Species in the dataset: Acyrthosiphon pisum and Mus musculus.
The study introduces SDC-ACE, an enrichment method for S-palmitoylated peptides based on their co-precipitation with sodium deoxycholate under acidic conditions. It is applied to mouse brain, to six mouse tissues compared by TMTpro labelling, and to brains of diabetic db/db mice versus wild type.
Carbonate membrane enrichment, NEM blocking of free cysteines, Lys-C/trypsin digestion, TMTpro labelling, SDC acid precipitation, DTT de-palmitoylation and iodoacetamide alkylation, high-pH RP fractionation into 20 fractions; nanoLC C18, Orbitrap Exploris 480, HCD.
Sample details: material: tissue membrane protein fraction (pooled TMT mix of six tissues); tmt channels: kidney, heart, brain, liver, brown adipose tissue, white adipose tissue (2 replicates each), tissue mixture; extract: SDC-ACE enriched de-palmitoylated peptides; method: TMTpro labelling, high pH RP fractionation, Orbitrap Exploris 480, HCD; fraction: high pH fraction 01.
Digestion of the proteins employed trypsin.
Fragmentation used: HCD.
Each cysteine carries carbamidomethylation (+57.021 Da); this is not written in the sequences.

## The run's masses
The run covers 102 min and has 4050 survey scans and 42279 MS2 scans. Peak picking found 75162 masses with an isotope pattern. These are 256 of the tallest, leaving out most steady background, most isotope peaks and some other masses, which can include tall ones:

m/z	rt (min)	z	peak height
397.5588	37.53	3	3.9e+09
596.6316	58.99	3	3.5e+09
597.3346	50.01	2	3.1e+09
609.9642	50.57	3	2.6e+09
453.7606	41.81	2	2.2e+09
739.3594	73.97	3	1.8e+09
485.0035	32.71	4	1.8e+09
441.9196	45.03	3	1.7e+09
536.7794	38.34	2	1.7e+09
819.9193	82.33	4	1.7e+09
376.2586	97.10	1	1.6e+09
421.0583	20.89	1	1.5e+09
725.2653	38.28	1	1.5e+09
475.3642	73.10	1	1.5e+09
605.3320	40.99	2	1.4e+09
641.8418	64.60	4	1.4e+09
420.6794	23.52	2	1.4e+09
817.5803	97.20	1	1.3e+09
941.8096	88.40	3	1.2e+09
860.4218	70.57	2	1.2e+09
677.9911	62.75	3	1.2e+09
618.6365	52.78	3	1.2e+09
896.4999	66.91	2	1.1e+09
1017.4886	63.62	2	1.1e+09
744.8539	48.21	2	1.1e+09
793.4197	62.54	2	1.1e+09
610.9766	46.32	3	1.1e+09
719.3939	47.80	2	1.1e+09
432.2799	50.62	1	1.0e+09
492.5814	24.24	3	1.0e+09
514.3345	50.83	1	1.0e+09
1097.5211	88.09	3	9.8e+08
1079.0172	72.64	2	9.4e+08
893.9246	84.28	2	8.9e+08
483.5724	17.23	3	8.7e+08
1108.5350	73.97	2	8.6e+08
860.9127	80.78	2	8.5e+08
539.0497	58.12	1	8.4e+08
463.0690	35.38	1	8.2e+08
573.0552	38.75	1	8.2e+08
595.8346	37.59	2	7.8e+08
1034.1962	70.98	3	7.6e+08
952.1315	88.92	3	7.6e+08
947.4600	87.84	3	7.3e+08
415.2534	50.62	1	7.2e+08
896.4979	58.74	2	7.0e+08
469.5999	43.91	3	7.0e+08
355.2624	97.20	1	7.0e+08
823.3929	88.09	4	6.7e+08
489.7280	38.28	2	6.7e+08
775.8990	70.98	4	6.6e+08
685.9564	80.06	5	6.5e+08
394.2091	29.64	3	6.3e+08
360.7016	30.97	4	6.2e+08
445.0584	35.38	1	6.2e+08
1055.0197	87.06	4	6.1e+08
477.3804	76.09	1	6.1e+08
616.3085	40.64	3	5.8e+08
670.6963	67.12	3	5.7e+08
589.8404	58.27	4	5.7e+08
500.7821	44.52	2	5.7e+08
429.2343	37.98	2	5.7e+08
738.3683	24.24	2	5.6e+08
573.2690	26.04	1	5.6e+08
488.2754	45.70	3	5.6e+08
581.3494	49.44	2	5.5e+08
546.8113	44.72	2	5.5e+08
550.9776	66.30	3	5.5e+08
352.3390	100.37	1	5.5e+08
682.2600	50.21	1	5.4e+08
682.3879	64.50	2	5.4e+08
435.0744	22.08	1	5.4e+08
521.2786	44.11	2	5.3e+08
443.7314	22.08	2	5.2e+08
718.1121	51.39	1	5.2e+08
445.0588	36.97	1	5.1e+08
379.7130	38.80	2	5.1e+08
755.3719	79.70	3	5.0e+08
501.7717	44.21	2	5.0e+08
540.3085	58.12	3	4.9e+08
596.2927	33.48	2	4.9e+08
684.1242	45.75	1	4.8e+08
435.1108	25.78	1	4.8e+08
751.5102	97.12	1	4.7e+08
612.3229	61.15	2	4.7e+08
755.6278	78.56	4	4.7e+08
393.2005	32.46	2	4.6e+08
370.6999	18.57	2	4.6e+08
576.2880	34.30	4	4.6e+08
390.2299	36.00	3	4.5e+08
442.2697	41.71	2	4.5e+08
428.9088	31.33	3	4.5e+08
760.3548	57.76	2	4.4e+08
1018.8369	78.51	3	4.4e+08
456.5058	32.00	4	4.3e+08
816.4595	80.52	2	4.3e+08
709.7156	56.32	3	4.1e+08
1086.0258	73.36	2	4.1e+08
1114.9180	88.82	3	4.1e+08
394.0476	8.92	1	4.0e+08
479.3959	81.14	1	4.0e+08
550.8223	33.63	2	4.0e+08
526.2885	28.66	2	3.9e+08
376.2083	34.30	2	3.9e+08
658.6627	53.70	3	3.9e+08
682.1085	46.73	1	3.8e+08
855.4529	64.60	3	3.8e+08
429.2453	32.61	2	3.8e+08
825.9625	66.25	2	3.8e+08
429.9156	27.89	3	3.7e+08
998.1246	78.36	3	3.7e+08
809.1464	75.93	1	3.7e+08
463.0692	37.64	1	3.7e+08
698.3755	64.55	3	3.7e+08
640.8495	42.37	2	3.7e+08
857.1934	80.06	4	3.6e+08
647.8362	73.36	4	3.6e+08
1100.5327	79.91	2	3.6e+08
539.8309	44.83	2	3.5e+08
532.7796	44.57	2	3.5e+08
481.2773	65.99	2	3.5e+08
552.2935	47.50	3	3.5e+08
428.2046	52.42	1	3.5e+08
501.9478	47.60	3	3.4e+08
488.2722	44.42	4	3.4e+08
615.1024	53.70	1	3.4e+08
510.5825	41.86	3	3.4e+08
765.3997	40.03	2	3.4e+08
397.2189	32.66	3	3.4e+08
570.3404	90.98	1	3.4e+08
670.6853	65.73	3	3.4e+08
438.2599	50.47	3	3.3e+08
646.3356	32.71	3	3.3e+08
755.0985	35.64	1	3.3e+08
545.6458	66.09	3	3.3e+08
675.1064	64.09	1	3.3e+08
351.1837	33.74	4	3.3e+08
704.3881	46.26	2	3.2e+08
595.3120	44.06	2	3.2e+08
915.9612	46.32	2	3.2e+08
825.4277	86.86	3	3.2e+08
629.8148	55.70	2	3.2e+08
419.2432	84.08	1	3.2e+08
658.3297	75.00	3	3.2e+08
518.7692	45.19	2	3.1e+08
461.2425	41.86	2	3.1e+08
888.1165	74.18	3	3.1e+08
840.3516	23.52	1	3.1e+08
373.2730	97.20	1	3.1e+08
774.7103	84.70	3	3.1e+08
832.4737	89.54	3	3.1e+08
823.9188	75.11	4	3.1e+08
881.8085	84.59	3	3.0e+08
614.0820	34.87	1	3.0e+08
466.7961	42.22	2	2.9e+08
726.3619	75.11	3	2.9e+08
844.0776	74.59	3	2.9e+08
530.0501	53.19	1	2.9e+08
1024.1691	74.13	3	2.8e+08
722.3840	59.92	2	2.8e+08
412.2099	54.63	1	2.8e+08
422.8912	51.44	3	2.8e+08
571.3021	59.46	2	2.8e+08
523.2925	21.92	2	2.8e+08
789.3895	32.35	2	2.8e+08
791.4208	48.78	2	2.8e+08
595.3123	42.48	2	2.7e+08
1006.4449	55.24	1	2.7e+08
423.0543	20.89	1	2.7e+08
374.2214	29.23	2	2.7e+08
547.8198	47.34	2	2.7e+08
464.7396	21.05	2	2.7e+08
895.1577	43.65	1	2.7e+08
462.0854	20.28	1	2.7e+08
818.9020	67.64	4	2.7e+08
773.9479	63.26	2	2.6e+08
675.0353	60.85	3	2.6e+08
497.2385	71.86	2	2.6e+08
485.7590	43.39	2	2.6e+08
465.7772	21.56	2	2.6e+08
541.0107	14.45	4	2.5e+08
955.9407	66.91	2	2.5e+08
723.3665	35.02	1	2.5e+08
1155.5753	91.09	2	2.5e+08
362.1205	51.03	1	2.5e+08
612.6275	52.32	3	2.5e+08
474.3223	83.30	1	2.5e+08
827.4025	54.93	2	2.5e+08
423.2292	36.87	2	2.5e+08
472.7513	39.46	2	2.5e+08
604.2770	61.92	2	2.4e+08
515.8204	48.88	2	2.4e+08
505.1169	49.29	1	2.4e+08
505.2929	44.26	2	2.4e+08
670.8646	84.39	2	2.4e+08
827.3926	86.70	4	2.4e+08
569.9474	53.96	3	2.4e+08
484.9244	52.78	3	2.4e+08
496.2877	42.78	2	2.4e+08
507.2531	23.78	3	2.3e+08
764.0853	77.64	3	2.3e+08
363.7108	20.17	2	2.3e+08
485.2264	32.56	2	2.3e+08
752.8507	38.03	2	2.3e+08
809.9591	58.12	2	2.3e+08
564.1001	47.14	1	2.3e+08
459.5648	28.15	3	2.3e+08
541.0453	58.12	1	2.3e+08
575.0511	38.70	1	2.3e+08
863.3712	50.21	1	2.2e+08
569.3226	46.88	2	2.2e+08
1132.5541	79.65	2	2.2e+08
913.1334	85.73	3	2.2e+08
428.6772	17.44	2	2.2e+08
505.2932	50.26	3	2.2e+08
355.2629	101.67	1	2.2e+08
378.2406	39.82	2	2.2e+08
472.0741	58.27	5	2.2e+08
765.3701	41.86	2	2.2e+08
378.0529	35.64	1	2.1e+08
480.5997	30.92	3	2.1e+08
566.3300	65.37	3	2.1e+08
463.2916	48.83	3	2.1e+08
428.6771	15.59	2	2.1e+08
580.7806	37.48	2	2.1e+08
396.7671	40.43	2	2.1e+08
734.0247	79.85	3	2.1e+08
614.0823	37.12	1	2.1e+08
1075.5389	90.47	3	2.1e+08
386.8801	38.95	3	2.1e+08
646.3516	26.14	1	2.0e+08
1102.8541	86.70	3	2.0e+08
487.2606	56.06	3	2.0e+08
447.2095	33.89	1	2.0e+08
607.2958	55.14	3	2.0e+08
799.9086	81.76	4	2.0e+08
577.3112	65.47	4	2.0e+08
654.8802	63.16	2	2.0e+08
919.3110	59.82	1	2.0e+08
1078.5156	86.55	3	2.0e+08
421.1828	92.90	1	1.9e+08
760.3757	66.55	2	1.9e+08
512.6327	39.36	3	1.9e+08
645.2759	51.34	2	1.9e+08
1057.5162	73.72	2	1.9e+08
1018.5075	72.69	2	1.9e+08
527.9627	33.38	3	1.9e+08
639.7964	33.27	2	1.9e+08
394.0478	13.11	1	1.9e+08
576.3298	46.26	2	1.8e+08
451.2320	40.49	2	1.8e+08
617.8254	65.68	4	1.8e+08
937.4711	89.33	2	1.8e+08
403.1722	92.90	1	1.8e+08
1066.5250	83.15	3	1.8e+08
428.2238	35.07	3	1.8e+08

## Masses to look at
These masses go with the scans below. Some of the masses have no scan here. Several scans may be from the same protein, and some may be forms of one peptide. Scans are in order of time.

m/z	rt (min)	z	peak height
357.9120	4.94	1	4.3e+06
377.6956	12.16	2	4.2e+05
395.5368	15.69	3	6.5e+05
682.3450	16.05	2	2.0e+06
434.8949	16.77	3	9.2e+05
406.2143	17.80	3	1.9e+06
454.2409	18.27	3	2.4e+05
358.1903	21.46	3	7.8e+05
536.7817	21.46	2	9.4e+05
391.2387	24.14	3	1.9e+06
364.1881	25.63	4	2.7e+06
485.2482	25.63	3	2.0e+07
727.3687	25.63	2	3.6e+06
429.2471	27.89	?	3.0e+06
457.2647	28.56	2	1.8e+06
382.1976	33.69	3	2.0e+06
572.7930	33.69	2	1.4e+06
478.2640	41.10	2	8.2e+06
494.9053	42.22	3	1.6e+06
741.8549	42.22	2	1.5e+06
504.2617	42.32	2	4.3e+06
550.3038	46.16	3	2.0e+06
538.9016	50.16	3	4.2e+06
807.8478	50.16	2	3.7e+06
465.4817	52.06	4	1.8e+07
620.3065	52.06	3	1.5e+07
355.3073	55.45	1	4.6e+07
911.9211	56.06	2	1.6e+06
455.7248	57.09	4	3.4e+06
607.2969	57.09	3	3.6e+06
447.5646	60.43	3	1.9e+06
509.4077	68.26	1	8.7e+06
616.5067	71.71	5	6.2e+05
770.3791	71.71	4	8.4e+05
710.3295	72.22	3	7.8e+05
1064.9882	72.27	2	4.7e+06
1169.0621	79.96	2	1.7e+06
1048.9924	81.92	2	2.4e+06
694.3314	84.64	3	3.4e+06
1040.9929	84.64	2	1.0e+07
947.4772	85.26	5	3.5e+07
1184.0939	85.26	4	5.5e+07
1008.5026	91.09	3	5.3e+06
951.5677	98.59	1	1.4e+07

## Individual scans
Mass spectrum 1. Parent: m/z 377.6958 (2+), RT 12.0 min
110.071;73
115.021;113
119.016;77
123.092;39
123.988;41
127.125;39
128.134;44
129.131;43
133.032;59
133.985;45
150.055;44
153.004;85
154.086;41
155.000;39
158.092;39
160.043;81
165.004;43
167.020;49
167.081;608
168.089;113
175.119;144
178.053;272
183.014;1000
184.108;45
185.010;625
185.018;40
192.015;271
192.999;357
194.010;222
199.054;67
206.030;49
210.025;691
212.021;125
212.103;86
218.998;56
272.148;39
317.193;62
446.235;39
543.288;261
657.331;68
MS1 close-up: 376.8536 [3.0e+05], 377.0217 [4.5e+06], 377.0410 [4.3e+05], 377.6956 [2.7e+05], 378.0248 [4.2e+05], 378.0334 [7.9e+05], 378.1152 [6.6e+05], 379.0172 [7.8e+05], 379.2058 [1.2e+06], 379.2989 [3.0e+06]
Possible peptides: {"PNPEAAR": "85%", "something unlisted": "15%"}
From: Cytochrome c1, heme protein, mitochondrial (Cyc1, Q9D0M3)
Ion assignments: 158.092 y1-NH3, 175.119 y1, 184.108 a2, 212.103 b2, 272.148 y5(2+), 317.193 y3, 446.235 y4, 543.288 y5, 657.331 y6

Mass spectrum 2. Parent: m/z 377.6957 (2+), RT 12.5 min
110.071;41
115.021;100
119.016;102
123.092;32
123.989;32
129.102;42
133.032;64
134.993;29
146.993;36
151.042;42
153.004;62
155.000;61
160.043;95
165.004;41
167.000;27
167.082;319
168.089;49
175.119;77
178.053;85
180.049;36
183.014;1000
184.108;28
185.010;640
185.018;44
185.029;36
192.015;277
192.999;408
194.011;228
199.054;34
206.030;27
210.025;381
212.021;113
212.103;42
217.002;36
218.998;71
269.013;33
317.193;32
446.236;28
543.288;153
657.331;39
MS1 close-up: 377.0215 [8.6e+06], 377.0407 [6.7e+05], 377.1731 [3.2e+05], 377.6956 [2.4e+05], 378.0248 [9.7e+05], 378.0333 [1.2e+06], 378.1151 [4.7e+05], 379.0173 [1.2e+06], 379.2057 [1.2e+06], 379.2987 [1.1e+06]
Same precursor as scan 1. Shared peaks include that scan's b2, y1, y3, y4, y5 and y6.
Possible peptides: {"PNPEAAR": "85%", "something unlisted": "15%"}
From: Cytochrome c1, heme protein, mitochondrial (Cyc1, Q9D0M3)
Ion assignments: 175.119 y1, 184.108 a2, 212.103 b2, 317.193 y3, 446.236 y4, 543.288 y5, 657.331 y6

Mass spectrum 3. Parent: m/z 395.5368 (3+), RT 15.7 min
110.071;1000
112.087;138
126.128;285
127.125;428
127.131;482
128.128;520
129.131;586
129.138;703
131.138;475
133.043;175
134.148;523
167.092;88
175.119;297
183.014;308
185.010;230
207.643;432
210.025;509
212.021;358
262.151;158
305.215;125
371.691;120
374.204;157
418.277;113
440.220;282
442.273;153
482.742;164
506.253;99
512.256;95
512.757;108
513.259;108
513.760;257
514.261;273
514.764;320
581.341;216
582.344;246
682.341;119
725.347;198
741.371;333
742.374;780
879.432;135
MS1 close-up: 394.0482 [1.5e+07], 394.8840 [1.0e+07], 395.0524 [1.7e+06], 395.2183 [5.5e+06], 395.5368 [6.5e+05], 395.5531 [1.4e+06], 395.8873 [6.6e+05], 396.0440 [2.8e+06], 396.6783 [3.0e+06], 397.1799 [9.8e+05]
Possible peptides: not identified

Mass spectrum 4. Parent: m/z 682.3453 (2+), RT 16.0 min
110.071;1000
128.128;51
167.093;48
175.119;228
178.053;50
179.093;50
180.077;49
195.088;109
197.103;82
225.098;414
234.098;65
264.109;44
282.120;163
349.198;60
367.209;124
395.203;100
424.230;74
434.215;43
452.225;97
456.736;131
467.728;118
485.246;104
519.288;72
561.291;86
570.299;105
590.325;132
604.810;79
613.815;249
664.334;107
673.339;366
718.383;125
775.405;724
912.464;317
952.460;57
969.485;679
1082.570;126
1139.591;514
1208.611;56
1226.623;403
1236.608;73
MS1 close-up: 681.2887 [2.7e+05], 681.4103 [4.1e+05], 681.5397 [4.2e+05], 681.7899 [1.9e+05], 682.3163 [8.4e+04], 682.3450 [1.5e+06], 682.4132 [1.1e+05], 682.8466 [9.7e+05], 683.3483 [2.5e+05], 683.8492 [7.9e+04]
Possible peptides: not identified

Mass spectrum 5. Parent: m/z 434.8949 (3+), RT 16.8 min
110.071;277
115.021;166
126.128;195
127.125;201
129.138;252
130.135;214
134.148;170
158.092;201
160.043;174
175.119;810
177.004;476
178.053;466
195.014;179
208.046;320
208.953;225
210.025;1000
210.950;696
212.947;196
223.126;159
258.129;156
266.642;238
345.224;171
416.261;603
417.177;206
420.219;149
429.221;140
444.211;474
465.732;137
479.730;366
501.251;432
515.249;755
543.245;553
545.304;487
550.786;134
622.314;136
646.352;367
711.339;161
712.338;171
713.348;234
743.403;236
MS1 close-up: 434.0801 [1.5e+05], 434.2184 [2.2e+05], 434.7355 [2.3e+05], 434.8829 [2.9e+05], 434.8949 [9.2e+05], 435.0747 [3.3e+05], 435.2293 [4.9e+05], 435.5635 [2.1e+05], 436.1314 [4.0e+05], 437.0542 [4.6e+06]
Possible peptides: {"RRCSPTEAAVR": "99%"}
From: Hyaluronan and proteoglycan link protein 1 (Hapln1, Q9QUP5)
Ion assignments: 158.092 y1-NH3, 175.119 y1, 345.224 y3, 416.261 y4, 429.221 parent-NH3(3+), 444.211 b7(2+), 479.730 b8(2+), 515.249 b9(2+), 543.245 b4-NH3, 545.304 y5, 646.352 y6, 743.403 y7

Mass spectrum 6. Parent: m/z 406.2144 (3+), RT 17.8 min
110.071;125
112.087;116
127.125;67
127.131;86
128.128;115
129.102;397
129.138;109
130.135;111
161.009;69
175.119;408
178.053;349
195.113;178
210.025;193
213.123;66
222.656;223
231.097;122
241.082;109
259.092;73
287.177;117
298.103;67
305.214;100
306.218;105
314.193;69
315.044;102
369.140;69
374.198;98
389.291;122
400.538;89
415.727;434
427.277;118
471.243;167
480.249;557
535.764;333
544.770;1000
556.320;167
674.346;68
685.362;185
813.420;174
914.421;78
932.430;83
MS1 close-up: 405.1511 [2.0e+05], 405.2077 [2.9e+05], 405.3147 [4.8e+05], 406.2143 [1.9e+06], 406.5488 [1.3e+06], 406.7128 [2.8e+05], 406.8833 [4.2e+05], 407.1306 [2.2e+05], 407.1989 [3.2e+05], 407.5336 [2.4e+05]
Possible peptides: {"KEEGAEELRR": "99%"}
From: Cis-retinol/3alpha hydroxysterol short-chain dehydrogenase-like protein (Rdh16f2, Q8K3M1)
Ion assignments: 112.087 R-NH3 immonium, 175.119 y1, 222.656 y3(2+), 231.097 internal EE-CO, 241.082 internal EE-H2O, 259.092 internal EE, 287.177 y4(2+), 314.193 y2-NH3, 400.538 parent-NH3(3+), 415.727 y7(2+), 427.277 y3-NH3, 471.243 y8-H2O(2+), 480.249 y8(2+), 535.764 y9-H2O(2+), 544.770 y9(2+), 556.320 y4-NH3, 685.362 y5-NH3, 813.420 y7-NH3

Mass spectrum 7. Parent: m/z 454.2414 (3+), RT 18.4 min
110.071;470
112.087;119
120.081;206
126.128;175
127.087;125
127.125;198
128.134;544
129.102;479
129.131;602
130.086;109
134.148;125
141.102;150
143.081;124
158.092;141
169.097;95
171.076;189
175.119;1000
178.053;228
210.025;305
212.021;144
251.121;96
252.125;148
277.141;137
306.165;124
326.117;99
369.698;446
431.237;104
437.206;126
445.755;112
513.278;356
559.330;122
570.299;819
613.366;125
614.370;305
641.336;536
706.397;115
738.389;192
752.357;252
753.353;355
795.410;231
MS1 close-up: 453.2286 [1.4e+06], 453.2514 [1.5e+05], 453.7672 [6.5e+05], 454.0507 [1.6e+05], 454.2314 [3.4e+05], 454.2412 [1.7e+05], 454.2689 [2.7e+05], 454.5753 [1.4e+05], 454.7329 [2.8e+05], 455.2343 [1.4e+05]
Possible peptides: {"RPDNTAFKQQR": "90%"}
From: Cell cycle control protein 50A (Tmem30a, Q8VEK0)
Ion assignments: 112.087 R-NH3 immonium, 120.081 F immonium, 158.092 y1-NH3, 175.119 y1, 431.237 y3, 559.330 y4, 706.397 y5

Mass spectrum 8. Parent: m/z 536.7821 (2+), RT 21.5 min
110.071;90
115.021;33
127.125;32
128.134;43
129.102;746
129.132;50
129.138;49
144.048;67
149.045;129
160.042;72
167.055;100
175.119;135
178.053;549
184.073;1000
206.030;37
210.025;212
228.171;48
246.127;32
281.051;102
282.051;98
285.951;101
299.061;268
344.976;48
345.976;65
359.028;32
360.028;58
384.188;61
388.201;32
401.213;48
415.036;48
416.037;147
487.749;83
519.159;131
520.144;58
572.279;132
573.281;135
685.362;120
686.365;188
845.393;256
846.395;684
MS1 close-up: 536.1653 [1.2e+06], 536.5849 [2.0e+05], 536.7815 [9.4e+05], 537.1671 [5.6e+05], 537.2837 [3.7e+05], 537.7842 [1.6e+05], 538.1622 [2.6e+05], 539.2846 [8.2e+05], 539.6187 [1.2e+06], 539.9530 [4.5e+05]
Possible peptides: {"VKCLGNPER": "85%", "something unlisted": "15%"}
From: V-type proton ATPase catalytic subunit A (Atp6v1a, P50516)
Ion assignments: 175.119 y1, 228.171 b2, 384.188 y3-NH3, 388.201 b3, 401.213 y3, 572.279 y5, 685.362 y6, 845.393 y7

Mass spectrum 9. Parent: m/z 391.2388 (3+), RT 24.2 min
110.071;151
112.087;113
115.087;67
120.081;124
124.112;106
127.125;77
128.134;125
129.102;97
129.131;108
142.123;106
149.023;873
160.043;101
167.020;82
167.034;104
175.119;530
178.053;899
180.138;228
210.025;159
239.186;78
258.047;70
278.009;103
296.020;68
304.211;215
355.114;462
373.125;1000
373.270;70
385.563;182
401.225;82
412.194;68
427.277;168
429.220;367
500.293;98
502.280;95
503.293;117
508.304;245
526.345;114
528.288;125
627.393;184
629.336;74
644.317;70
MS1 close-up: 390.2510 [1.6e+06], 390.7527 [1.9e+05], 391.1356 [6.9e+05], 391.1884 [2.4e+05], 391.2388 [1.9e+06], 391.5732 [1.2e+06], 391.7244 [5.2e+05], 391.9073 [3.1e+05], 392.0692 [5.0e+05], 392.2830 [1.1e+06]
Possible peptides: {"RSQGVTVLRR": "99%"}
From: Alpha-methylacyl-CoA racemase (Amacr, O09174)
Ion assignments: 112.087 R-NH3 immonium, 175.119 y1, 385.563 parent-NH3(3+), 401.225 a4, 412.194 b4-NH3, 427.277 y3-NH3, 429.220 b4, 500.293 a5, 508.304 y9(2+), 526.345 y4-NH3, 528.288 b5, 627.393 y5-NH3, 629.336 b6

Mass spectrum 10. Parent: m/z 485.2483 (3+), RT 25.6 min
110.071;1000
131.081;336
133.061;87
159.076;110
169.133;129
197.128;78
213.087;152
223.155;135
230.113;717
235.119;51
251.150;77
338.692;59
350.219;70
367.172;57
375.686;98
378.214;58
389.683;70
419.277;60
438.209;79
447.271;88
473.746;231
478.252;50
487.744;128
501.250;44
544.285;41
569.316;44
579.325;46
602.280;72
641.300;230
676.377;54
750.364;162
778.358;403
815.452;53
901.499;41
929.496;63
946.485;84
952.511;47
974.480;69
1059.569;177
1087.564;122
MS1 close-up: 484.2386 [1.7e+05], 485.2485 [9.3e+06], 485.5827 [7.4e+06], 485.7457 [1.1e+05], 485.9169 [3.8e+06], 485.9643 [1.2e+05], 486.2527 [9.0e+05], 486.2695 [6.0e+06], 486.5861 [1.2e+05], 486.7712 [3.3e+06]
Possible peptides: {"SANPRDHPVIHPN": "99%"}
From: Choline dehydrogenase, mitochondrial (Chdh, Q8BJ64)
Ion assignments: 110.071 H immonium, 131.081 a2, 133.061 y1, 159.076 b2, 169.133 internal PV-CO, 197.128 internal PV, 213.087 y2-NH3, 223.155 internal IH-CO, 230.113 y2, 235.119 internal HP, 251.150 internal IH, 338.692 y6(2+), 350.219 internal VIH, 367.172 y3, 389.683 b7(2+), 438.209 b8(2+), 447.271 internal HPVI, 487.744 b9(2+), 544.285 b10(2+), 579.325 y5, 641.300 b6, 676.377 y6, 750.364 a7, 778.358 b7, 946.485 a9, 974.480 b9, 1059.569 a10, 1087.564 b10

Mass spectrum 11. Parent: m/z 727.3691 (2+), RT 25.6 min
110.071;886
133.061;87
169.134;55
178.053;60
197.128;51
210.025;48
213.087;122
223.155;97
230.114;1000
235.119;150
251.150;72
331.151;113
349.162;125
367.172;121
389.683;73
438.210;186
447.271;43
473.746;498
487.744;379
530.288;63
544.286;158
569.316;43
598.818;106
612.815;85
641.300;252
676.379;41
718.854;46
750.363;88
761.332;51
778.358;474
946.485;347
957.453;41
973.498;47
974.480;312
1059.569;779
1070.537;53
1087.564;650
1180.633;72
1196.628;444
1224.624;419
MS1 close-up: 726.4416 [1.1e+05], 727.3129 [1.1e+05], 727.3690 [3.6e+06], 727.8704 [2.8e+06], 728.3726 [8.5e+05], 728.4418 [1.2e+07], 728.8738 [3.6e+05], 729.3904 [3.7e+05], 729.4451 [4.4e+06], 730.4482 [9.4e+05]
Same neutral mass as scan 10, in a different charge state and at about the same time. Recurring here: scan 10's b9, b9(2+), b10, b10(2+), y1, y2, y3 and y6.
Possible peptides: {"SANPRDHPVIHPN": "99%"}
From: Choline dehydrogenase, mitochondrial (Chdh, Q8BJ64)
Ion assignments: 110.071 H immonium, 133.061 y1, 169.134 internal PV-CO, 197.128 internal PV, 213.087 y2-NH3, 223.155 internal IH-CO, 230.114 y2, 235.119 internal HP, 251.150 internal IH, 349.162 y3-H2O, 367.172 y3, 389.683 b7(2+), 438.210 b8(2+), 447.271 internal HPVI, 487.744 b9(2+), 544.286 b10(2+), 612.815 b11(2+), 641.300 b6, 676.379 y6, 718.854 parent-NH3(2+), 750.363 a7, 761.332 b7-NH3, 778.358 b7, 946.485 a9, 957.453 b9-NH3, 974.480 b9, 1059.569 a10, 1070.537 b10-NH3, 1087.564 b10, 1196.628 a11, 1224.624 b11

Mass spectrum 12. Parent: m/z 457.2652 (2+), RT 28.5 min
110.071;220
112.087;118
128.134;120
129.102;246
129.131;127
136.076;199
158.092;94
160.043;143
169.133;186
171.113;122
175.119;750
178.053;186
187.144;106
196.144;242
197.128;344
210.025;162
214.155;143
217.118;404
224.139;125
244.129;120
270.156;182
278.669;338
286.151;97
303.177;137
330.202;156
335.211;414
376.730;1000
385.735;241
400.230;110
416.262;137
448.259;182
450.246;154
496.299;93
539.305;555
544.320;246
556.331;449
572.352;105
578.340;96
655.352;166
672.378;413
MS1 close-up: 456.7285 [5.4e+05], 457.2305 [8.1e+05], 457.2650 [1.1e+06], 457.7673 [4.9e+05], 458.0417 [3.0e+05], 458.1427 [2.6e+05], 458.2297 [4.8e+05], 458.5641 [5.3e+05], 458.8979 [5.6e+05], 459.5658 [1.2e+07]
Possible peptides: {"QLQQLQR": "99%"}
From: Autophagy-related protein 2 homolog A (Atg2a, Q6P4T0)
Ion assignments: 112.087 R-NH3 immonium, 158.092 y1-NH3, 175.119 y1, 214.155 a2, 224.139 b2-H2O, 286.151 y2-NH3, 303.177 y2, 416.262 y3, 448.259 parent-H2O(2+), 544.320 y4, 655.352 y5-NH3, 672.378 y5

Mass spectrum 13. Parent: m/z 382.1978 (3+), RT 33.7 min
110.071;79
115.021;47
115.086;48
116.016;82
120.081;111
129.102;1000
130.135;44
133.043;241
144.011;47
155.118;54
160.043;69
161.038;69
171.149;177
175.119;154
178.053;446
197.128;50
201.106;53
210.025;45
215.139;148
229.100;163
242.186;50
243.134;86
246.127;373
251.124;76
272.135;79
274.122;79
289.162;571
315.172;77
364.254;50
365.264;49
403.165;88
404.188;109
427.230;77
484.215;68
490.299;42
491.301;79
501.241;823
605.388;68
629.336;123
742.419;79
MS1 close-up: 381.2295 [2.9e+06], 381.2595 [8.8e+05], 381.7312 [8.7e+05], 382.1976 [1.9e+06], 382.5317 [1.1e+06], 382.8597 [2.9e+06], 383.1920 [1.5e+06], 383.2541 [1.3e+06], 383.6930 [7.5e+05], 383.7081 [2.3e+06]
Possible peptides: {"CLELKPDNR": "99%"}
From: Peroxisomal targeting signal 1 receptor (Pex5, O09012)
Ion assignments: 133.043 a1, 175.119 y1, 215.139 internal LE-CO, 242.186 internal LK, 243.134 internal LE, 246.127 a2, 251.124 y4(2+), 272.135 y2-NH3, 274.122 b2, 289.162 y2, 315.172 y5(2+), 403.165 b3, 404.188 y3, 427.230 y7-H2O(2+), 484.215 y4-NH3, 501.241 y4, 629.336 y5, 742.419 y6

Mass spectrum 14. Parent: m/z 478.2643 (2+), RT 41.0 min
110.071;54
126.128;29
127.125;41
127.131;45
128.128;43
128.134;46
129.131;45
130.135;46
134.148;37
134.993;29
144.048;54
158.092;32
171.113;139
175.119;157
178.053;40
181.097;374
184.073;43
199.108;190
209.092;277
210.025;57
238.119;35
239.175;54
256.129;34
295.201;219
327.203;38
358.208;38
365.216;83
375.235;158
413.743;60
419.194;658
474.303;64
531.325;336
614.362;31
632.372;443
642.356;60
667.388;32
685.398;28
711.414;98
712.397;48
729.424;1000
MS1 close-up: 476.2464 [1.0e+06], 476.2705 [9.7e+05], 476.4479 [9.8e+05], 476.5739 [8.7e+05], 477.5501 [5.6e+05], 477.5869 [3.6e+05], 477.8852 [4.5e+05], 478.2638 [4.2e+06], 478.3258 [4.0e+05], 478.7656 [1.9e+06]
Possible peptides: {"EPPTGVSLR": "99%"}
From: Cytochrome c1, heme protein, mitochondrial (Cyc1, Q9D0M3)
Ion assignments: 158.092 y1-NH3, 175.119 y1, 199.108 a2, 209.092 b2-H2O, 238.119 internal PTG-H2O, 256.129 internal PTG, 358.208 y3-NH3, 365.216 y7(2+), 375.235 y3, 413.743 y8(2+), 474.303 y4, 531.325 y5, 614.362 y6-H2O, 632.372 y6, 711.414 y7-H2O, 712.397 y7-NH3, 729.424 y7

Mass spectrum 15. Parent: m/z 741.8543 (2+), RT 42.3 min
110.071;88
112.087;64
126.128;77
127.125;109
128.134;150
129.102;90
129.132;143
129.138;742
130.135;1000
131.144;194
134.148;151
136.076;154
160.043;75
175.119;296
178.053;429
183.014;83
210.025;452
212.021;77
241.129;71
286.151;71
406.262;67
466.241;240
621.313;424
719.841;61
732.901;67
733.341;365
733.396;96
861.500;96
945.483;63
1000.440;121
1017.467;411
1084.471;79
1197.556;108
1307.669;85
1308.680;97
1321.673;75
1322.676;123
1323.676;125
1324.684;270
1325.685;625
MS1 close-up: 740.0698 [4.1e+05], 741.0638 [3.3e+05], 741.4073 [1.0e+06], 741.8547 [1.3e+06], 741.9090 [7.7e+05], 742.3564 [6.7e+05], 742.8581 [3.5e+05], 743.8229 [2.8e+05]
Possible peptides: {"RELTLECDYQR": "90%"}
From: Atypical kinase COQ8A, mitochondrial (Coq8a, Q60936)
Ion assignments: 112.087 R-NH3 immonium, 136.076 Y immonium, 175.119 y1, 286.151 b2, 466.241 y3, 733.341 parent-NH3(2+), 1000.440 b8-NH3, 1017.467 b8, 1084.471 y8, 1197.556 y9

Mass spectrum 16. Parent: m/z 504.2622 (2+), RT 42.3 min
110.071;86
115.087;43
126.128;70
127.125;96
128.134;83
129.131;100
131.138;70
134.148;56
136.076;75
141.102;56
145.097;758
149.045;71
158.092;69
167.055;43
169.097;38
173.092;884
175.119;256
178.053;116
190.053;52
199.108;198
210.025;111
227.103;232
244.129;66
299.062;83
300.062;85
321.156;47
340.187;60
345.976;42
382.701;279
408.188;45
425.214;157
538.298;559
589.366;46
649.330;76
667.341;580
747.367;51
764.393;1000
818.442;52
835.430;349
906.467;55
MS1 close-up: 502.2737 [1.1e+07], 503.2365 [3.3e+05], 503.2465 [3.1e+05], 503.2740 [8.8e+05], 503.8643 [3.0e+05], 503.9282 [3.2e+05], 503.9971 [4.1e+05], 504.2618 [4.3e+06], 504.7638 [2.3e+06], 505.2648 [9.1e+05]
Possible peptides: {"TAAPELSYR": "99%"}
From: Myogenesis-regulating glycosidase (Myorg, Q69ZQ1)
Ion assignments: 136.076 Y immonium, 141.102 internal AP-CO, 145.097 a2, 158.092 y1-NH3, 169.097 internal AP, 173.092 b2, 175.119 y1, 199.108 internal PE-CO, 227.103 internal PE, 244.129 b3, 321.156 y2-NH3, 340.187 internal PEL, 382.701 y6(2+), 408.188 y3-NH3, 425.214 y3, 538.298 y4, 649.330 y5-H2O, 667.341 y5, 747.367 y6-NH3, 764.393 y6, 835.430 y7, 906.467 y8

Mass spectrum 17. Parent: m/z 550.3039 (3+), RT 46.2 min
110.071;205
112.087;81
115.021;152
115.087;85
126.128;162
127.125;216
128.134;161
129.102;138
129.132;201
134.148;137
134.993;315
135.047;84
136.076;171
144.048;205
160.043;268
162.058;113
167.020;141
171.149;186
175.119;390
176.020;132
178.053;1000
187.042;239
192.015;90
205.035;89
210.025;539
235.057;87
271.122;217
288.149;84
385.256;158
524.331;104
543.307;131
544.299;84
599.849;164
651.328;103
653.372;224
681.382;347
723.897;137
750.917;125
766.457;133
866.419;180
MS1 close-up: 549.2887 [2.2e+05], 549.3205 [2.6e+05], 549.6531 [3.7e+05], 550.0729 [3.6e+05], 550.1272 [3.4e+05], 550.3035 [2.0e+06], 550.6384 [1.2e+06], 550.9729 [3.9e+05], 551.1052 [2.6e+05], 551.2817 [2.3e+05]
Possible peptides: {"MRYISSQIERPIR": "99%"}
From: U5 small nuclear ribonucleoprotein 200 kDa helicase (Snrnp200, Q6P4T2)
Ion assignments: 112.087 R-NH3 immonium, 136.076 Y immonium, 175.119 y1, 271.122 b2-NH3, 288.149 b2, 385.256 y3, 524.331 y4-NH3, 543.307 y9(2+), 544.299 parent-H2O(3+), 599.849 y10(2+), 651.328 b5, 653.372 y5-NH3, 681.382 y11(2+), 750.917 y12-NH3(2+), 766.457 y6-NH3, 866.419 b7

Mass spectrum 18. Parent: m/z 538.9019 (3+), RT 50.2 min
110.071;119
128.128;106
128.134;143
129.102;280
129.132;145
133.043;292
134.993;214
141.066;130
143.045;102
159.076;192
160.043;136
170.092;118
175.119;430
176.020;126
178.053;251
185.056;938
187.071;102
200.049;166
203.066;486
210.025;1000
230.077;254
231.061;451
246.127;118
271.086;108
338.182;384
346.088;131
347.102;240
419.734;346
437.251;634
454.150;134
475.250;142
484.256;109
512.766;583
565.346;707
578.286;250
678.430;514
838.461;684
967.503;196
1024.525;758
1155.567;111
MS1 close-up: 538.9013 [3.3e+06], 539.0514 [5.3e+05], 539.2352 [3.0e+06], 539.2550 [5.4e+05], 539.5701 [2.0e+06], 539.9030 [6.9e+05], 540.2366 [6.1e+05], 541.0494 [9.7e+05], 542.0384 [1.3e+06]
Possible peptides: {"DDDNMGECLKVYR": "99%"}
From: Immunity-related GTPase family M protein 1 (Irgm1, Q60766)
Ion assignments: 133.043 C(cam) immonium, 159.076 internal GE-CO, 175.119 y1, 187.071 internal GE, 203.066 a2, 230.077 internal DN, 231.061 b2, 338.182 y2, 346.088 b3, 347.102 internal GEC, 419.734 y6(2+), 437.251 y3, 475.250 y7-H2O(2+), 484.256 y7(2+), 512.766 y8(2+), 565.346 y4, 578.286 y9(2+), 678.430 y5, 838.461 y6, 967.503 y7, 1024.525 y8, 1155.567 y9

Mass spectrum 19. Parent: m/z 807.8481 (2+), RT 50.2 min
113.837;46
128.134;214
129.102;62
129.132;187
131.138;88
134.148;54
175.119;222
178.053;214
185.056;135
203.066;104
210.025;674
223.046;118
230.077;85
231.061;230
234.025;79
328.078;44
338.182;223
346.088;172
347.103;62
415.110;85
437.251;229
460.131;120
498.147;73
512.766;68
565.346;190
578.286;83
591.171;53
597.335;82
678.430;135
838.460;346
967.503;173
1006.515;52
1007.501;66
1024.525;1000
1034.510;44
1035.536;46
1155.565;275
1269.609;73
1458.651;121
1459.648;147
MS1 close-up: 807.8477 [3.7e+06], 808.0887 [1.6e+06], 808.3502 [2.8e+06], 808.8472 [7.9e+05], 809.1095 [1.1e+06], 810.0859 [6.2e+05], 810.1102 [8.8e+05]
Same neutral mass as scan 18, in a different charge state and at about the same time. Shared peaks include scan 18's y4, y5, y6, y7, y8, y8(2+), y9 and y9(2+).
Possible peptides: {"DDDNMGECLKVYR": "99%"}
From: Immunity-related GTPase family M protein 1 (Irgm1, Q60766)
Ion assignments: 175.119 y1, 203.066 a2, 230.077 internal DN, 231.061 b2, 328.078 b3-H2O, 338.182 y2, 346.088 b3, 347.103 internal GEC, 437.251 y3, 460.131 b4, 512.766 y8(2+), 565.346 y4, 578.286 y9(2+), 591.171 b5, 678.430 y5, 838.460 y6, 967.503 y7, 1006.515 y8-H2O, 1007.501 y8-NH3, 1024.525 y8, 1155.565 y9, 1269.609 y10

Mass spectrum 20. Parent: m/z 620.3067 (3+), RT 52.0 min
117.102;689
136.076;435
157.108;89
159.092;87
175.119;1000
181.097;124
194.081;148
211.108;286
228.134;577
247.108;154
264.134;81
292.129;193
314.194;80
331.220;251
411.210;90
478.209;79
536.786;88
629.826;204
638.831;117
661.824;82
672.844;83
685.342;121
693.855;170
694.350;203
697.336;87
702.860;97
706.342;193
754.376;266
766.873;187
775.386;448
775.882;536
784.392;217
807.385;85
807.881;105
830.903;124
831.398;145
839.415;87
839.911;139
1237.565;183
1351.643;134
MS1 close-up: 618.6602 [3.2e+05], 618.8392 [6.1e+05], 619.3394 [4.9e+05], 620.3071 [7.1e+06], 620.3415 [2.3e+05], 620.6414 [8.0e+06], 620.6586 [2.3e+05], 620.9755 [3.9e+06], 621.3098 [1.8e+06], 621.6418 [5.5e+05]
Possible peptides: {"VQYQWYLM[Oxidation]ERDRR": "90%"}
From: NADH dehydrogenase [ubiquinone] 1 alpha subcomplex subunit 1 (Ndufa1, O35683)
Ion assignments: 136.076 Y immonium, 157.108 y1-H2O, 159.092 W immonium, 175.119 y1, 211.108 b2-NH3, 228.134 b2, 314.194 y2-NH3, 331.220 y2, 478.209 internal YQW, 661.824 y9-H2O(2+), 807.385 y11-H2O(2+), 807.881 y11-NH3(2+)

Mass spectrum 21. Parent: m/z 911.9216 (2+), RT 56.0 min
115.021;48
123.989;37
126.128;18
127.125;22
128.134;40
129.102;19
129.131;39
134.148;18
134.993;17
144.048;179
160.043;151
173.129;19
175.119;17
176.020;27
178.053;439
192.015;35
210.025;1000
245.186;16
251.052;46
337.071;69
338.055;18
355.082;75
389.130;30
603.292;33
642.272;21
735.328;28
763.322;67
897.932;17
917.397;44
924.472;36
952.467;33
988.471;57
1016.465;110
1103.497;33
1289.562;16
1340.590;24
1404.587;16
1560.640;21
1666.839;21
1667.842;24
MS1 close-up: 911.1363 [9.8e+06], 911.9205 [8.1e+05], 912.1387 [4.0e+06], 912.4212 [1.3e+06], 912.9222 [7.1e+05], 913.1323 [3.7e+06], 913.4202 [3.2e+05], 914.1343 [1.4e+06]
Possible peptides: {"VREAM[Oxidation]CPGVSGEDSSLL": "90%"}
From: Junction plakoglobin (Jup, Q02257)
Ion assignments: 245.186 y2, 603.292 b5, 735.328 a6, 763.322 b6, 917.397 b8, 952.467 b9-CH4SO, 988.471 a9, 1016.465 b9, 1103.497 b10, 1289.562 b12, 1340.590 b13-CH4SO, 1404.587 b13, 1560.640 b15-H2O

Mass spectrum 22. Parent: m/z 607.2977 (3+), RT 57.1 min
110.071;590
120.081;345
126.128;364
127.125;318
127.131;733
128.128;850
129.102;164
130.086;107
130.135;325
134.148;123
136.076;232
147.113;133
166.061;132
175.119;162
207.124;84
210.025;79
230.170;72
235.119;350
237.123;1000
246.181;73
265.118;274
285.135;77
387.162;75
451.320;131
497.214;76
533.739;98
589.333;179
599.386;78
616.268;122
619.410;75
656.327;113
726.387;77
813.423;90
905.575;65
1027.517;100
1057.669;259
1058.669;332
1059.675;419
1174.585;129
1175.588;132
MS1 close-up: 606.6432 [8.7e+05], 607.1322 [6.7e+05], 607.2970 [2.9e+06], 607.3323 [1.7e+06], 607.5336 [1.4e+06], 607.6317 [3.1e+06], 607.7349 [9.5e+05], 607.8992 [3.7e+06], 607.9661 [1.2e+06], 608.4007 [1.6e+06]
Possible peptides: {"TYFPHFDVSHGSAQVK": "99%"}
From: Hemoglobin subunit alpha (Hba, P01942) (or a close relative)
Ion assignments: 110.071 H immonium, 120.081 F immonium, 129.102 y1-H2O, 130.086 y1-NH3, 136.076 Y immonium, 147.113 y1, 237.123 a2, 246.181 y2, 265.118 b2, 497.214 internal PHFD, 589.333 y6, 656.327 y12(2+), 726.387 y7, 813.423 y8, 1027.517 y10, 1174.585 y11, 1175.588 y11+i

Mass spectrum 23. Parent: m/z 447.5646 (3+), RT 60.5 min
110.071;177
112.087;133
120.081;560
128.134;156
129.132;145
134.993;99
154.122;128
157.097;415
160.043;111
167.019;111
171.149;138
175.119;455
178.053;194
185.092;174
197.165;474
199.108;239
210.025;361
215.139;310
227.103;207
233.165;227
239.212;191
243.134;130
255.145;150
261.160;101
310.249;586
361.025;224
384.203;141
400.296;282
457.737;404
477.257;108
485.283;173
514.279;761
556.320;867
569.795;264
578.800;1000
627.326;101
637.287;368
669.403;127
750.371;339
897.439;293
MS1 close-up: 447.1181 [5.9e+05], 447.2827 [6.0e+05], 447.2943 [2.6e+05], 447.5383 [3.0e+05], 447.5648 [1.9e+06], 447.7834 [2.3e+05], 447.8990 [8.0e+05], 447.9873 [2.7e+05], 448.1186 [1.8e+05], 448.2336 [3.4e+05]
Possible peptides: {"SPELFLCYRR": "99%"}
From: DENN domain-containing protein 4C (Dennd4c, A6H8H2)
Ion assignments: 112.087 R-NH3 immonium, 120.081 F immonium, 157.097 a2, 175.119 y1, 185.092 b2, 199.108 internal PE-CO, 215.139 internal EL-CO, 227.103 internal PE, 233.165 internal LF-CO, 243.134 internal EL, 261.160 internal LF, 384.203 y5(2+), 457.737 y6(2+), 477.257 y3-NH3, 514.279 y7(2+), 569.795 y8-H2O(2+), 578.800 y8(2+), 627.326 y9(2+), 637.287 y4-NH3, 750.371 y5-NH3, 897.439 y6-NH3

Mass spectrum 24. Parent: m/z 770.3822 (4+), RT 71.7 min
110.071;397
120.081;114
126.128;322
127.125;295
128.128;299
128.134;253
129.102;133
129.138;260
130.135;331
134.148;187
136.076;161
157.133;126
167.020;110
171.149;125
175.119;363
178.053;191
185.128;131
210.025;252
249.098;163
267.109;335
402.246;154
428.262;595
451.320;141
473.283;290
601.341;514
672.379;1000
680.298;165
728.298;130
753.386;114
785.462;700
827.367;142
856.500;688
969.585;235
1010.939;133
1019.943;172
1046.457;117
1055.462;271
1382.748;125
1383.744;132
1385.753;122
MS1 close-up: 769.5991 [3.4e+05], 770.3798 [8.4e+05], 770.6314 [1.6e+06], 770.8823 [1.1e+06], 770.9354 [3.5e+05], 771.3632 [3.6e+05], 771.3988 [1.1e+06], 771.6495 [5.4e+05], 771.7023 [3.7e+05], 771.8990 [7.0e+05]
Possible peptides: {"EHGAFDAVKCTHWAEGGQGALALAQAVQR": "90%"}
From: C-1-tetrahydrofolate synthase, cytoplasmic (Mthfd1, Q922D8)
Ion assignments: 110.071 H immonium, 120.081 F immonium, 157.133 internal AL-CO, 175.119 y1, 185.128 internal AL, 249.098 b2-H2O, 267.109 b2, 402.246 y3, 473.283 y4, 601.341 y5, 672.379 y6, 680.298 b19(3+), 728.298 b7, 785.462 y7, 827.367 b8, 856.500 y8, 969.585 y9, 1010.939 b19-H2O(2+), 1019.943 b19(2+), 1046.457 b20-H2O(2+), 1055.462 b20(2+)

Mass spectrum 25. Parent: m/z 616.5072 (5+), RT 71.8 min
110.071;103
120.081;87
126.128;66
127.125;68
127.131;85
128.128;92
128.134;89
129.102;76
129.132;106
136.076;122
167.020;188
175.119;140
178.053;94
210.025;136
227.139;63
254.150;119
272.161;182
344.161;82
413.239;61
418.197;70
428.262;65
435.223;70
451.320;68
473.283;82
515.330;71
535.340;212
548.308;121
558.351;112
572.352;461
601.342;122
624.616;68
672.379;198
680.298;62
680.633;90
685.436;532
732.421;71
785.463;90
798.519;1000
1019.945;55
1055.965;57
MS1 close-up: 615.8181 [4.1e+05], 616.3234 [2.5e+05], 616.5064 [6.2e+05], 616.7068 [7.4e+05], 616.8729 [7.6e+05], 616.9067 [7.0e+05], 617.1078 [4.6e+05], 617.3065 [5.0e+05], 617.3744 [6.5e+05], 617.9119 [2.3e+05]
The same neutral mass as scan 24, in a different charge state and at about the same time. The peaks in common include scan 24's b19(2+), b19(3+), y1, y4, y5, y6 and y7.
Possible peptides: {"EHGAFDAVKCTHWAEGGQGALALAQAVQR": "60%", "something unlisted": "40%"}
From: C-1-tetrahydrofolate synthase, cytoplasmic (Mthfd1, Q922D8), if the peptide is right
Ion assignments: 110.071 H immonium, 120.081 F immonium, 175.119 y1, 473.283 y4, 601.342 y5, 672.379 y6, 680.298 b19(3+), 680.633 b19(3+)+i, 785.463 y7, 1019.945 b19(2+)

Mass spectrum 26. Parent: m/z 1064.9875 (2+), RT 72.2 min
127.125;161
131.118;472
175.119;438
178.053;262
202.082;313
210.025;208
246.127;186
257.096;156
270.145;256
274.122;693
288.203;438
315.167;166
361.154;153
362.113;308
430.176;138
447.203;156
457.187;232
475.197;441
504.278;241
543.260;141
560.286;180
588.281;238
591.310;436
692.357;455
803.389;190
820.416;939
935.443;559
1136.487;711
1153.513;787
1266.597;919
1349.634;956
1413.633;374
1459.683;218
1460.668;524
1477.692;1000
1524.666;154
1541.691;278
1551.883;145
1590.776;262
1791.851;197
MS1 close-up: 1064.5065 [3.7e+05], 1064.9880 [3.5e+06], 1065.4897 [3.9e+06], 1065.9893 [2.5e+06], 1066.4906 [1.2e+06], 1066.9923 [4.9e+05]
Possible peptides: {"LCSNIQM[Oxidation]LW[Dioxidation]DQTSSEIR": "90%"}
From: Cis-retinol/3alpha hydroxysterol short-chain dehydrogenase-like protein (Rdh16f2, Q8K3M1)
Ion assignments: 175.119 y1, 202.082 internal SN, 246.127 a2, 274.122 b2, 288.203 y2, 315.167 internal SNI, 361.154 b3, 362.113 internal CSN, 447.203 a4, 457.187 b4-H2O, 475.197 b4, 504.278 y4, 560.286 a5, 588.281 b5, 591.310 y5, 692.357 y6, 803.389 y7-NH3, 820.416 y7, 935.443 y8, 1136.487 y9-NH3, 1153.513 y9, 1266.597 y10, 1349.634 y11-CH4SO, 1413.633 y11, 1477.692 y12-CH4SO, 1524.666 y12-NH3, 1541.691 y12, 1590.776 y13-CH4SO, 1791.851 y15-CH4SO

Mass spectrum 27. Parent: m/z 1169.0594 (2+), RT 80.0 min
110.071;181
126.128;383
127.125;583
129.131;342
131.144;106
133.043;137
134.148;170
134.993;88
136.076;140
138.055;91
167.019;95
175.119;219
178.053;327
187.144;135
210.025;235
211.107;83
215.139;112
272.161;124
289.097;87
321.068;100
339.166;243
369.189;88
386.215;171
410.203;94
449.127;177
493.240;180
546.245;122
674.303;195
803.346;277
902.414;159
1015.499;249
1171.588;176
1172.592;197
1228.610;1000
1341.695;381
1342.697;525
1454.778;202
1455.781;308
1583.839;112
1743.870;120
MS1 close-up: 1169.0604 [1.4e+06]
Possible peptides: {"TLGYCCQLIGGVLVEQCPNR": "99%"}
From: Peroxisomal membrane protein 11C (Pex11g, Q6P6M5)
Ion assignments: 133.043 C(cam) immonium, 136.076 Y immonium, 175.119 y1, 187.144 a2, 215.139 b2, 272.161 b3, 289.097 internal CQ, 321.068 internal CC, 369.189 y3-NH3, 386.215 y3, 449.127 internal CCQ, 546.245 y4, 674.303 y5, 803.346 y6, 902.414 y7, 1015.499 y8, 1171.588 y10, 1172.592 y10+i, 1228.610 y11, 1341.695 y12, 1342.697 y12+i, 1454.778 y13, 1455.781 y13+i

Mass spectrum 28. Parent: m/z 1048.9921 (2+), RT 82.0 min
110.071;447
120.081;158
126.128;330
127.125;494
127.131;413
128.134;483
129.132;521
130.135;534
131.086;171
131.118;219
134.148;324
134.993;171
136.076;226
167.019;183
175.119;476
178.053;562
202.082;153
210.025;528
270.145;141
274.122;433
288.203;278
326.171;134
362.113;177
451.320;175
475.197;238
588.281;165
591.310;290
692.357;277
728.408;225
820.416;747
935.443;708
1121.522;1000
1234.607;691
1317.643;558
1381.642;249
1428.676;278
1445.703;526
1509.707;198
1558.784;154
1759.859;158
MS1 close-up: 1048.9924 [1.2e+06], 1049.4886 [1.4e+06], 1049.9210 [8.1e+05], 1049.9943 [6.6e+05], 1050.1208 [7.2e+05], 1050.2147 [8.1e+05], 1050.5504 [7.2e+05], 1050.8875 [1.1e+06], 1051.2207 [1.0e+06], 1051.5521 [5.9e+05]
Compared with scan 26, the neutral mass is about 31.99 Da lighter. The peaks in common include scan 26's b4, b5, y1, y2, y5, y6, y7 and y8. Shifted by that mass: that scan's y9 to 1121.522, y10 to 1234.607, y11 to 1381.642, y12 to 1509.707.
Possible peptides: {"LCSNIQM[Oxidation]LWDQTSSEIR": "99%"}
From: Cis-retinol/3alpha hydroxysterol short-chain dehydrogenase-like protein (Rdh16f2, Q8K3M1)
Ion assignments: 175.119 y1, 202.082 internal SN, 274.122 b2, 288.203 y2, 362.113 internal CSN, 475.197 b4, 588.281 b5, 591.310 y5, 692.357 y6, 820.416 y7, 935.443 y8, 1121.522 y9, 1234.607 y10, 1317.643 y11-CH4SO, 1381.642 y11, 1445.703 y12-CH4SO, 1509.707 y12, 1558.784 y13-CH4SO, 1759.859 y15-CH4SO

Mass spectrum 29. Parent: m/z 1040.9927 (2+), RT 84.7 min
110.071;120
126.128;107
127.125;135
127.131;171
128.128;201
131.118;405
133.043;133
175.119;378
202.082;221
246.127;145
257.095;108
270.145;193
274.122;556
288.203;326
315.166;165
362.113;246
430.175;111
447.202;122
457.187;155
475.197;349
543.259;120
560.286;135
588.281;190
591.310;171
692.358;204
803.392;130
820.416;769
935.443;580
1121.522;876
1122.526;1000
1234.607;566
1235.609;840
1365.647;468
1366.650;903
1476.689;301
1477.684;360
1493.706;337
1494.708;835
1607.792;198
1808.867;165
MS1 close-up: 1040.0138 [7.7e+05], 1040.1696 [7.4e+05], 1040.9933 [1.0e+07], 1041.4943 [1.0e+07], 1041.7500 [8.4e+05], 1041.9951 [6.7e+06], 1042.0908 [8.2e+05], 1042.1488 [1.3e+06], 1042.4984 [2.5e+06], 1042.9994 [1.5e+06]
Relative to scan 28, the neutral mass is about 16.00 Da lighter. Recurring here: that scan's y1, y2, y5, y6, y7, y8, y9 and y10. Shifted by that mass: scan 28's y11 to 1365.647, y12 to 1493.706.
Possible peptides: {"LCSNIQMLWDQTSSEIR": "99%"}
From: Cis-retinol/3alpha hydroxysterol short-chain dehydrogenase-like protein (Rdh16f2, Q8K3M1)
Ion assignments: 133.043 C(cam) immonium, 175.119 y1, 202.082 internal SN, 246.127 a2, 274.122 b2, 288.203 y2, 315.166 internal SNI, 362.113 internal CSN, 430.175 internal WDQ, 447.202 a4, 457.187 b4-H2O, 475.197 b4, 543.259 internal LWDQ, 560.286 a5, 588.281 b5, 591.310 y5, 692.358 y6, 803.392 y7-NH3, 820.416 y7, 935.443 y8, 1121.522 y9, 1122.526 y9+i, 1234.607 y10, 1235.609 y10+i, 1365.647 y11, 1476.689 y12-NH3, 1477.684 y12-NH3+i, 1493.706 y12

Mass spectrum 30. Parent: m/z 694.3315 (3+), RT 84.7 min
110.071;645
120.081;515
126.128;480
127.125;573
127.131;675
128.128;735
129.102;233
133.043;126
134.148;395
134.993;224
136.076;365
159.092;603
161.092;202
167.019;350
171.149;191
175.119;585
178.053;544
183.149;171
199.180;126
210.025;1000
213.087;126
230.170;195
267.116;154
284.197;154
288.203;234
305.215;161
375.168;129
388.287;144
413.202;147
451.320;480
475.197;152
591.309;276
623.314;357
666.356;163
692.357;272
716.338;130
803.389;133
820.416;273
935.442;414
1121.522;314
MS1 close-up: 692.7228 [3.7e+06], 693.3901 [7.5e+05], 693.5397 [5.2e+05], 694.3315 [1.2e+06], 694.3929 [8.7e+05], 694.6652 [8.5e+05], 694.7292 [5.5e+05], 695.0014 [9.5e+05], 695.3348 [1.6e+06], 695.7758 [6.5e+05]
The same neutral mass as scan 29, in a different charge state and at about the same time. Recurring here: that scan's b4, y1, y2, y5, y6, y7, y8 and y9.
Possible peptides: {"LCSNIQMLWDQTSSEIR": "99%"}
From: Cis-retinol/3alpha hydroxysterol short-chain dehydrogenase-like protein (Rdh16f2, Q8K3M1)
Ion assignments: 133.043 C(cam) immonium, 159.092 W immonium, 175.119 y1, 288.203 y2, 475.197 b4, 591.309 y5, 692.357 y6, 716.338 b6, 803.389 y7-NH3, 820.416 y7, 935.442 y8, 1121.522 y9

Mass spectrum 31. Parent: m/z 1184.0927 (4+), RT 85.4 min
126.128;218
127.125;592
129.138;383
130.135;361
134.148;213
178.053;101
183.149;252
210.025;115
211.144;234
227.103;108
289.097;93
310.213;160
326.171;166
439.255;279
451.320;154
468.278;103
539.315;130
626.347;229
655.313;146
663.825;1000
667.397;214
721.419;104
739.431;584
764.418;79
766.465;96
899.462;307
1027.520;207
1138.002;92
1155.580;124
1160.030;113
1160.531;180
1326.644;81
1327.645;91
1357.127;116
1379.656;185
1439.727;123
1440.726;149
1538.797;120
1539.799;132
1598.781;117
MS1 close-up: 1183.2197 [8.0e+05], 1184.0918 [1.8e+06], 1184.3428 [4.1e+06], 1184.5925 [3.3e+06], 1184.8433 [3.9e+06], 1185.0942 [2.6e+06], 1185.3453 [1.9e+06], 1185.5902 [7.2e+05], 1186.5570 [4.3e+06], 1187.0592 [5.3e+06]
Possible peptides: {"TVKEFCQQEVEPMCKESDHIHIIALAQALSVSIQVEYMDR selected as M+1": "35%", "something unlisted": "65%"}
From: Ubiquitin thioesterase OTUB1 (Otub1, Q7TQI3), if the peptide is right
Ion assignments: 655.313 y11-NH3(2+), 663.825 y11(2+), 1326.644 y11, 1327.645 y11+i, 1439.727 y12, 1440.726 y12+i

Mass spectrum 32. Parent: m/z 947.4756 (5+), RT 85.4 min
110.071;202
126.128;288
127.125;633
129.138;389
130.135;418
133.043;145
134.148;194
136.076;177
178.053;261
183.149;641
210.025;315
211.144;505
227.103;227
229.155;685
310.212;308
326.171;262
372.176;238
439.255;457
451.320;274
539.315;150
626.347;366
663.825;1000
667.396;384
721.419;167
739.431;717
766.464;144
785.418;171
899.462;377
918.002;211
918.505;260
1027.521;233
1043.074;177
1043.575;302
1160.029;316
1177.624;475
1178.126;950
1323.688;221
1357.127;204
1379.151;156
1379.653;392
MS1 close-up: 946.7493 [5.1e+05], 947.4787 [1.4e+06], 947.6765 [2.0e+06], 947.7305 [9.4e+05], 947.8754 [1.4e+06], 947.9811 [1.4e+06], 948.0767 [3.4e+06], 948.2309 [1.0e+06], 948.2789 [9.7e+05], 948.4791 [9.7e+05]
Possible peptides: {"TVKEFCQQEVEPMCKESDHIHIIALAQALSVSIQVEYMDR selected as M+1": "30%", "something unlisted": "70%"}
From: Ubiquitin thioesterase OTUB1 (Otub1, Q7TQI3), if the peptide is right
Ion assignments: 110.071 H immonium, 133.043 C(cam) immonium, 136.076 Y immonium, 663.825 y11(2+)

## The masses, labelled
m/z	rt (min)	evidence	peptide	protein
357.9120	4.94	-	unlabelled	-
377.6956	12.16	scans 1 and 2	PNPEAAR	Cyc1
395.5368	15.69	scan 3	unlabelled	-
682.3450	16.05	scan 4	unlabelled	-
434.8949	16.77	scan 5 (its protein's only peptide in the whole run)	RRCSPTEAAVR	Hapln1 (rests on one peptide)
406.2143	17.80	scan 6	KEEGAEELRR	Rdh16f2
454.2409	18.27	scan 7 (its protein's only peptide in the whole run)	RPDNTAFKQQR	Tmem30a (rests on one peptide)
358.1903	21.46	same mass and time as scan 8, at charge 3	VKCLGNPER	Atp6v1a
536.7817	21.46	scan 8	VKCLGNPER	Atp6v1a
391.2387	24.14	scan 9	RSQGVTVLRR	Amacr
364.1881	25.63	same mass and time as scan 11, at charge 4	SANPRDHPVIHPN	Chdh
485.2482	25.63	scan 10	SANPRDHPVIHPN	Chdh
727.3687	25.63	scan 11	SANPRDHPVIHPN	Chdh
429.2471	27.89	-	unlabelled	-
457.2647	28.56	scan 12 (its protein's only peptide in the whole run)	QLQQLQR	Atg2a (rests on one peptide)
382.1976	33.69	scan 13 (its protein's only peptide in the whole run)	CLELKPDNR	Pex5 (rests on one peptide)
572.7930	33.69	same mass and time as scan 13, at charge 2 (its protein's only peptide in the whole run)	CLELKPDNR	Pex5 (rests on one peptide)
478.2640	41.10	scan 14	EPPTGVSLR	Cyc1
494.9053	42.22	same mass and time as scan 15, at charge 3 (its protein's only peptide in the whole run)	RELTLECDYQR	Coq8a (rests on one peptide)
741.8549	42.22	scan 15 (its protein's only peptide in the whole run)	RELTLECDYQR	Coq8a (rests on one peptide)
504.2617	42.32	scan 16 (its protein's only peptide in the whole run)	TAAPELSYR	Myorg (rests on one peptide)
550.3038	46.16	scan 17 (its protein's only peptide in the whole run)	MRYISSQIERPIR	Snrnp200 (rests on one peptide)
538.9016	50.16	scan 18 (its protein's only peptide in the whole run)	DDDNMGECLKVYR	Irgm1 (rests on one peptide)
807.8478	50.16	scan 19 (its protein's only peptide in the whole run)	DDDNMGECLKVYR	Irgm1 (rests on one peptide)
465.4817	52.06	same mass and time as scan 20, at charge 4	VQYQWYLM[Oxidation]ERDRR	Ndufa1
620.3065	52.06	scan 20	VQYQWYLM[Oxidation]ERDRR	Ndufa1
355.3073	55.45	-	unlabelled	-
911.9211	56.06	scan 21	VREAM[Oxidation]CPGVSGEDSSLL	Jup
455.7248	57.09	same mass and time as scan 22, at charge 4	TYFPHFDVSHGSAQVK	Hba (or a close relative)
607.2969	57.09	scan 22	TYFPHFDVSHGSAQVK	Hba (or a close relative)
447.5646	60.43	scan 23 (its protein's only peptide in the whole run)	SPELFLCYRR	Dennd4c (rests on one peptide)
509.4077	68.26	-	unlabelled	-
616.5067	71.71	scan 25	EHGAFDAVKCTHWAEGGQGALALAQAVQR (uncertain)	Mthfd1, if the peptide is right
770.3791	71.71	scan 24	EHGAFDAVKCTHWAEGGQGALALAQAVQR	Mthfd1
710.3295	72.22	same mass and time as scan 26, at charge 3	LCSNIQM[Oxidation]LW[Dioxidation]DQTSSEIR	Rdh16f2
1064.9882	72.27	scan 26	LCSNIQM[Oxidation]LW[Dioxidation]DQTSSEIR	Rdh16f2
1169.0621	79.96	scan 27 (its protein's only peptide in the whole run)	TLGYCCQLIGGVLVEQCPNR	Pex11g (rests on one peptide)
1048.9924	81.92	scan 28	LCSNIQM[Oxidation]LWDQTSSEIR	Rdh16f2
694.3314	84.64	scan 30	LCSNIQMLWDQTSSEIR	Rdh16f2
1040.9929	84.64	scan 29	LCSNIQMLWDQTSSEIR	Rdh16f2
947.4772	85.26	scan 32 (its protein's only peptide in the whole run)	TVKEFCQQEVEPMCKESDHIHIIALAQALSVSIQVEYMDR selected as M+1 (only a guess)	Otub1, if the peptide is right (rests on one peptide)
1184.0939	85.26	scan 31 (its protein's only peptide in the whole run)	TVKEFCQQEVEPMCKESDHIHIIALAQALSVSIQVEYMDR selected as M+1 (only a guess)	Otub1, if the peptide is right (rests on one peptide)
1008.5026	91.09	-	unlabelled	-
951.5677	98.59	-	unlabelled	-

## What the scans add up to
- Scans 1, 2 and 14: 2 peptides of Cytochrome c1, heme protein, mitochondrial (Cyc1, Q9D0M3). These scans cover residues 180-186 and 220-228 of its 325 residues.
- Scans 6, 26, 28, 29 and 30: 2 peptides of Cis-retinol/3alpha hydroxysterol short-chain dehydrogenase-like protein (Rdh16f2, Q8K3M1). These scans cover residues 62-71 and 220-236 of its 318 residues.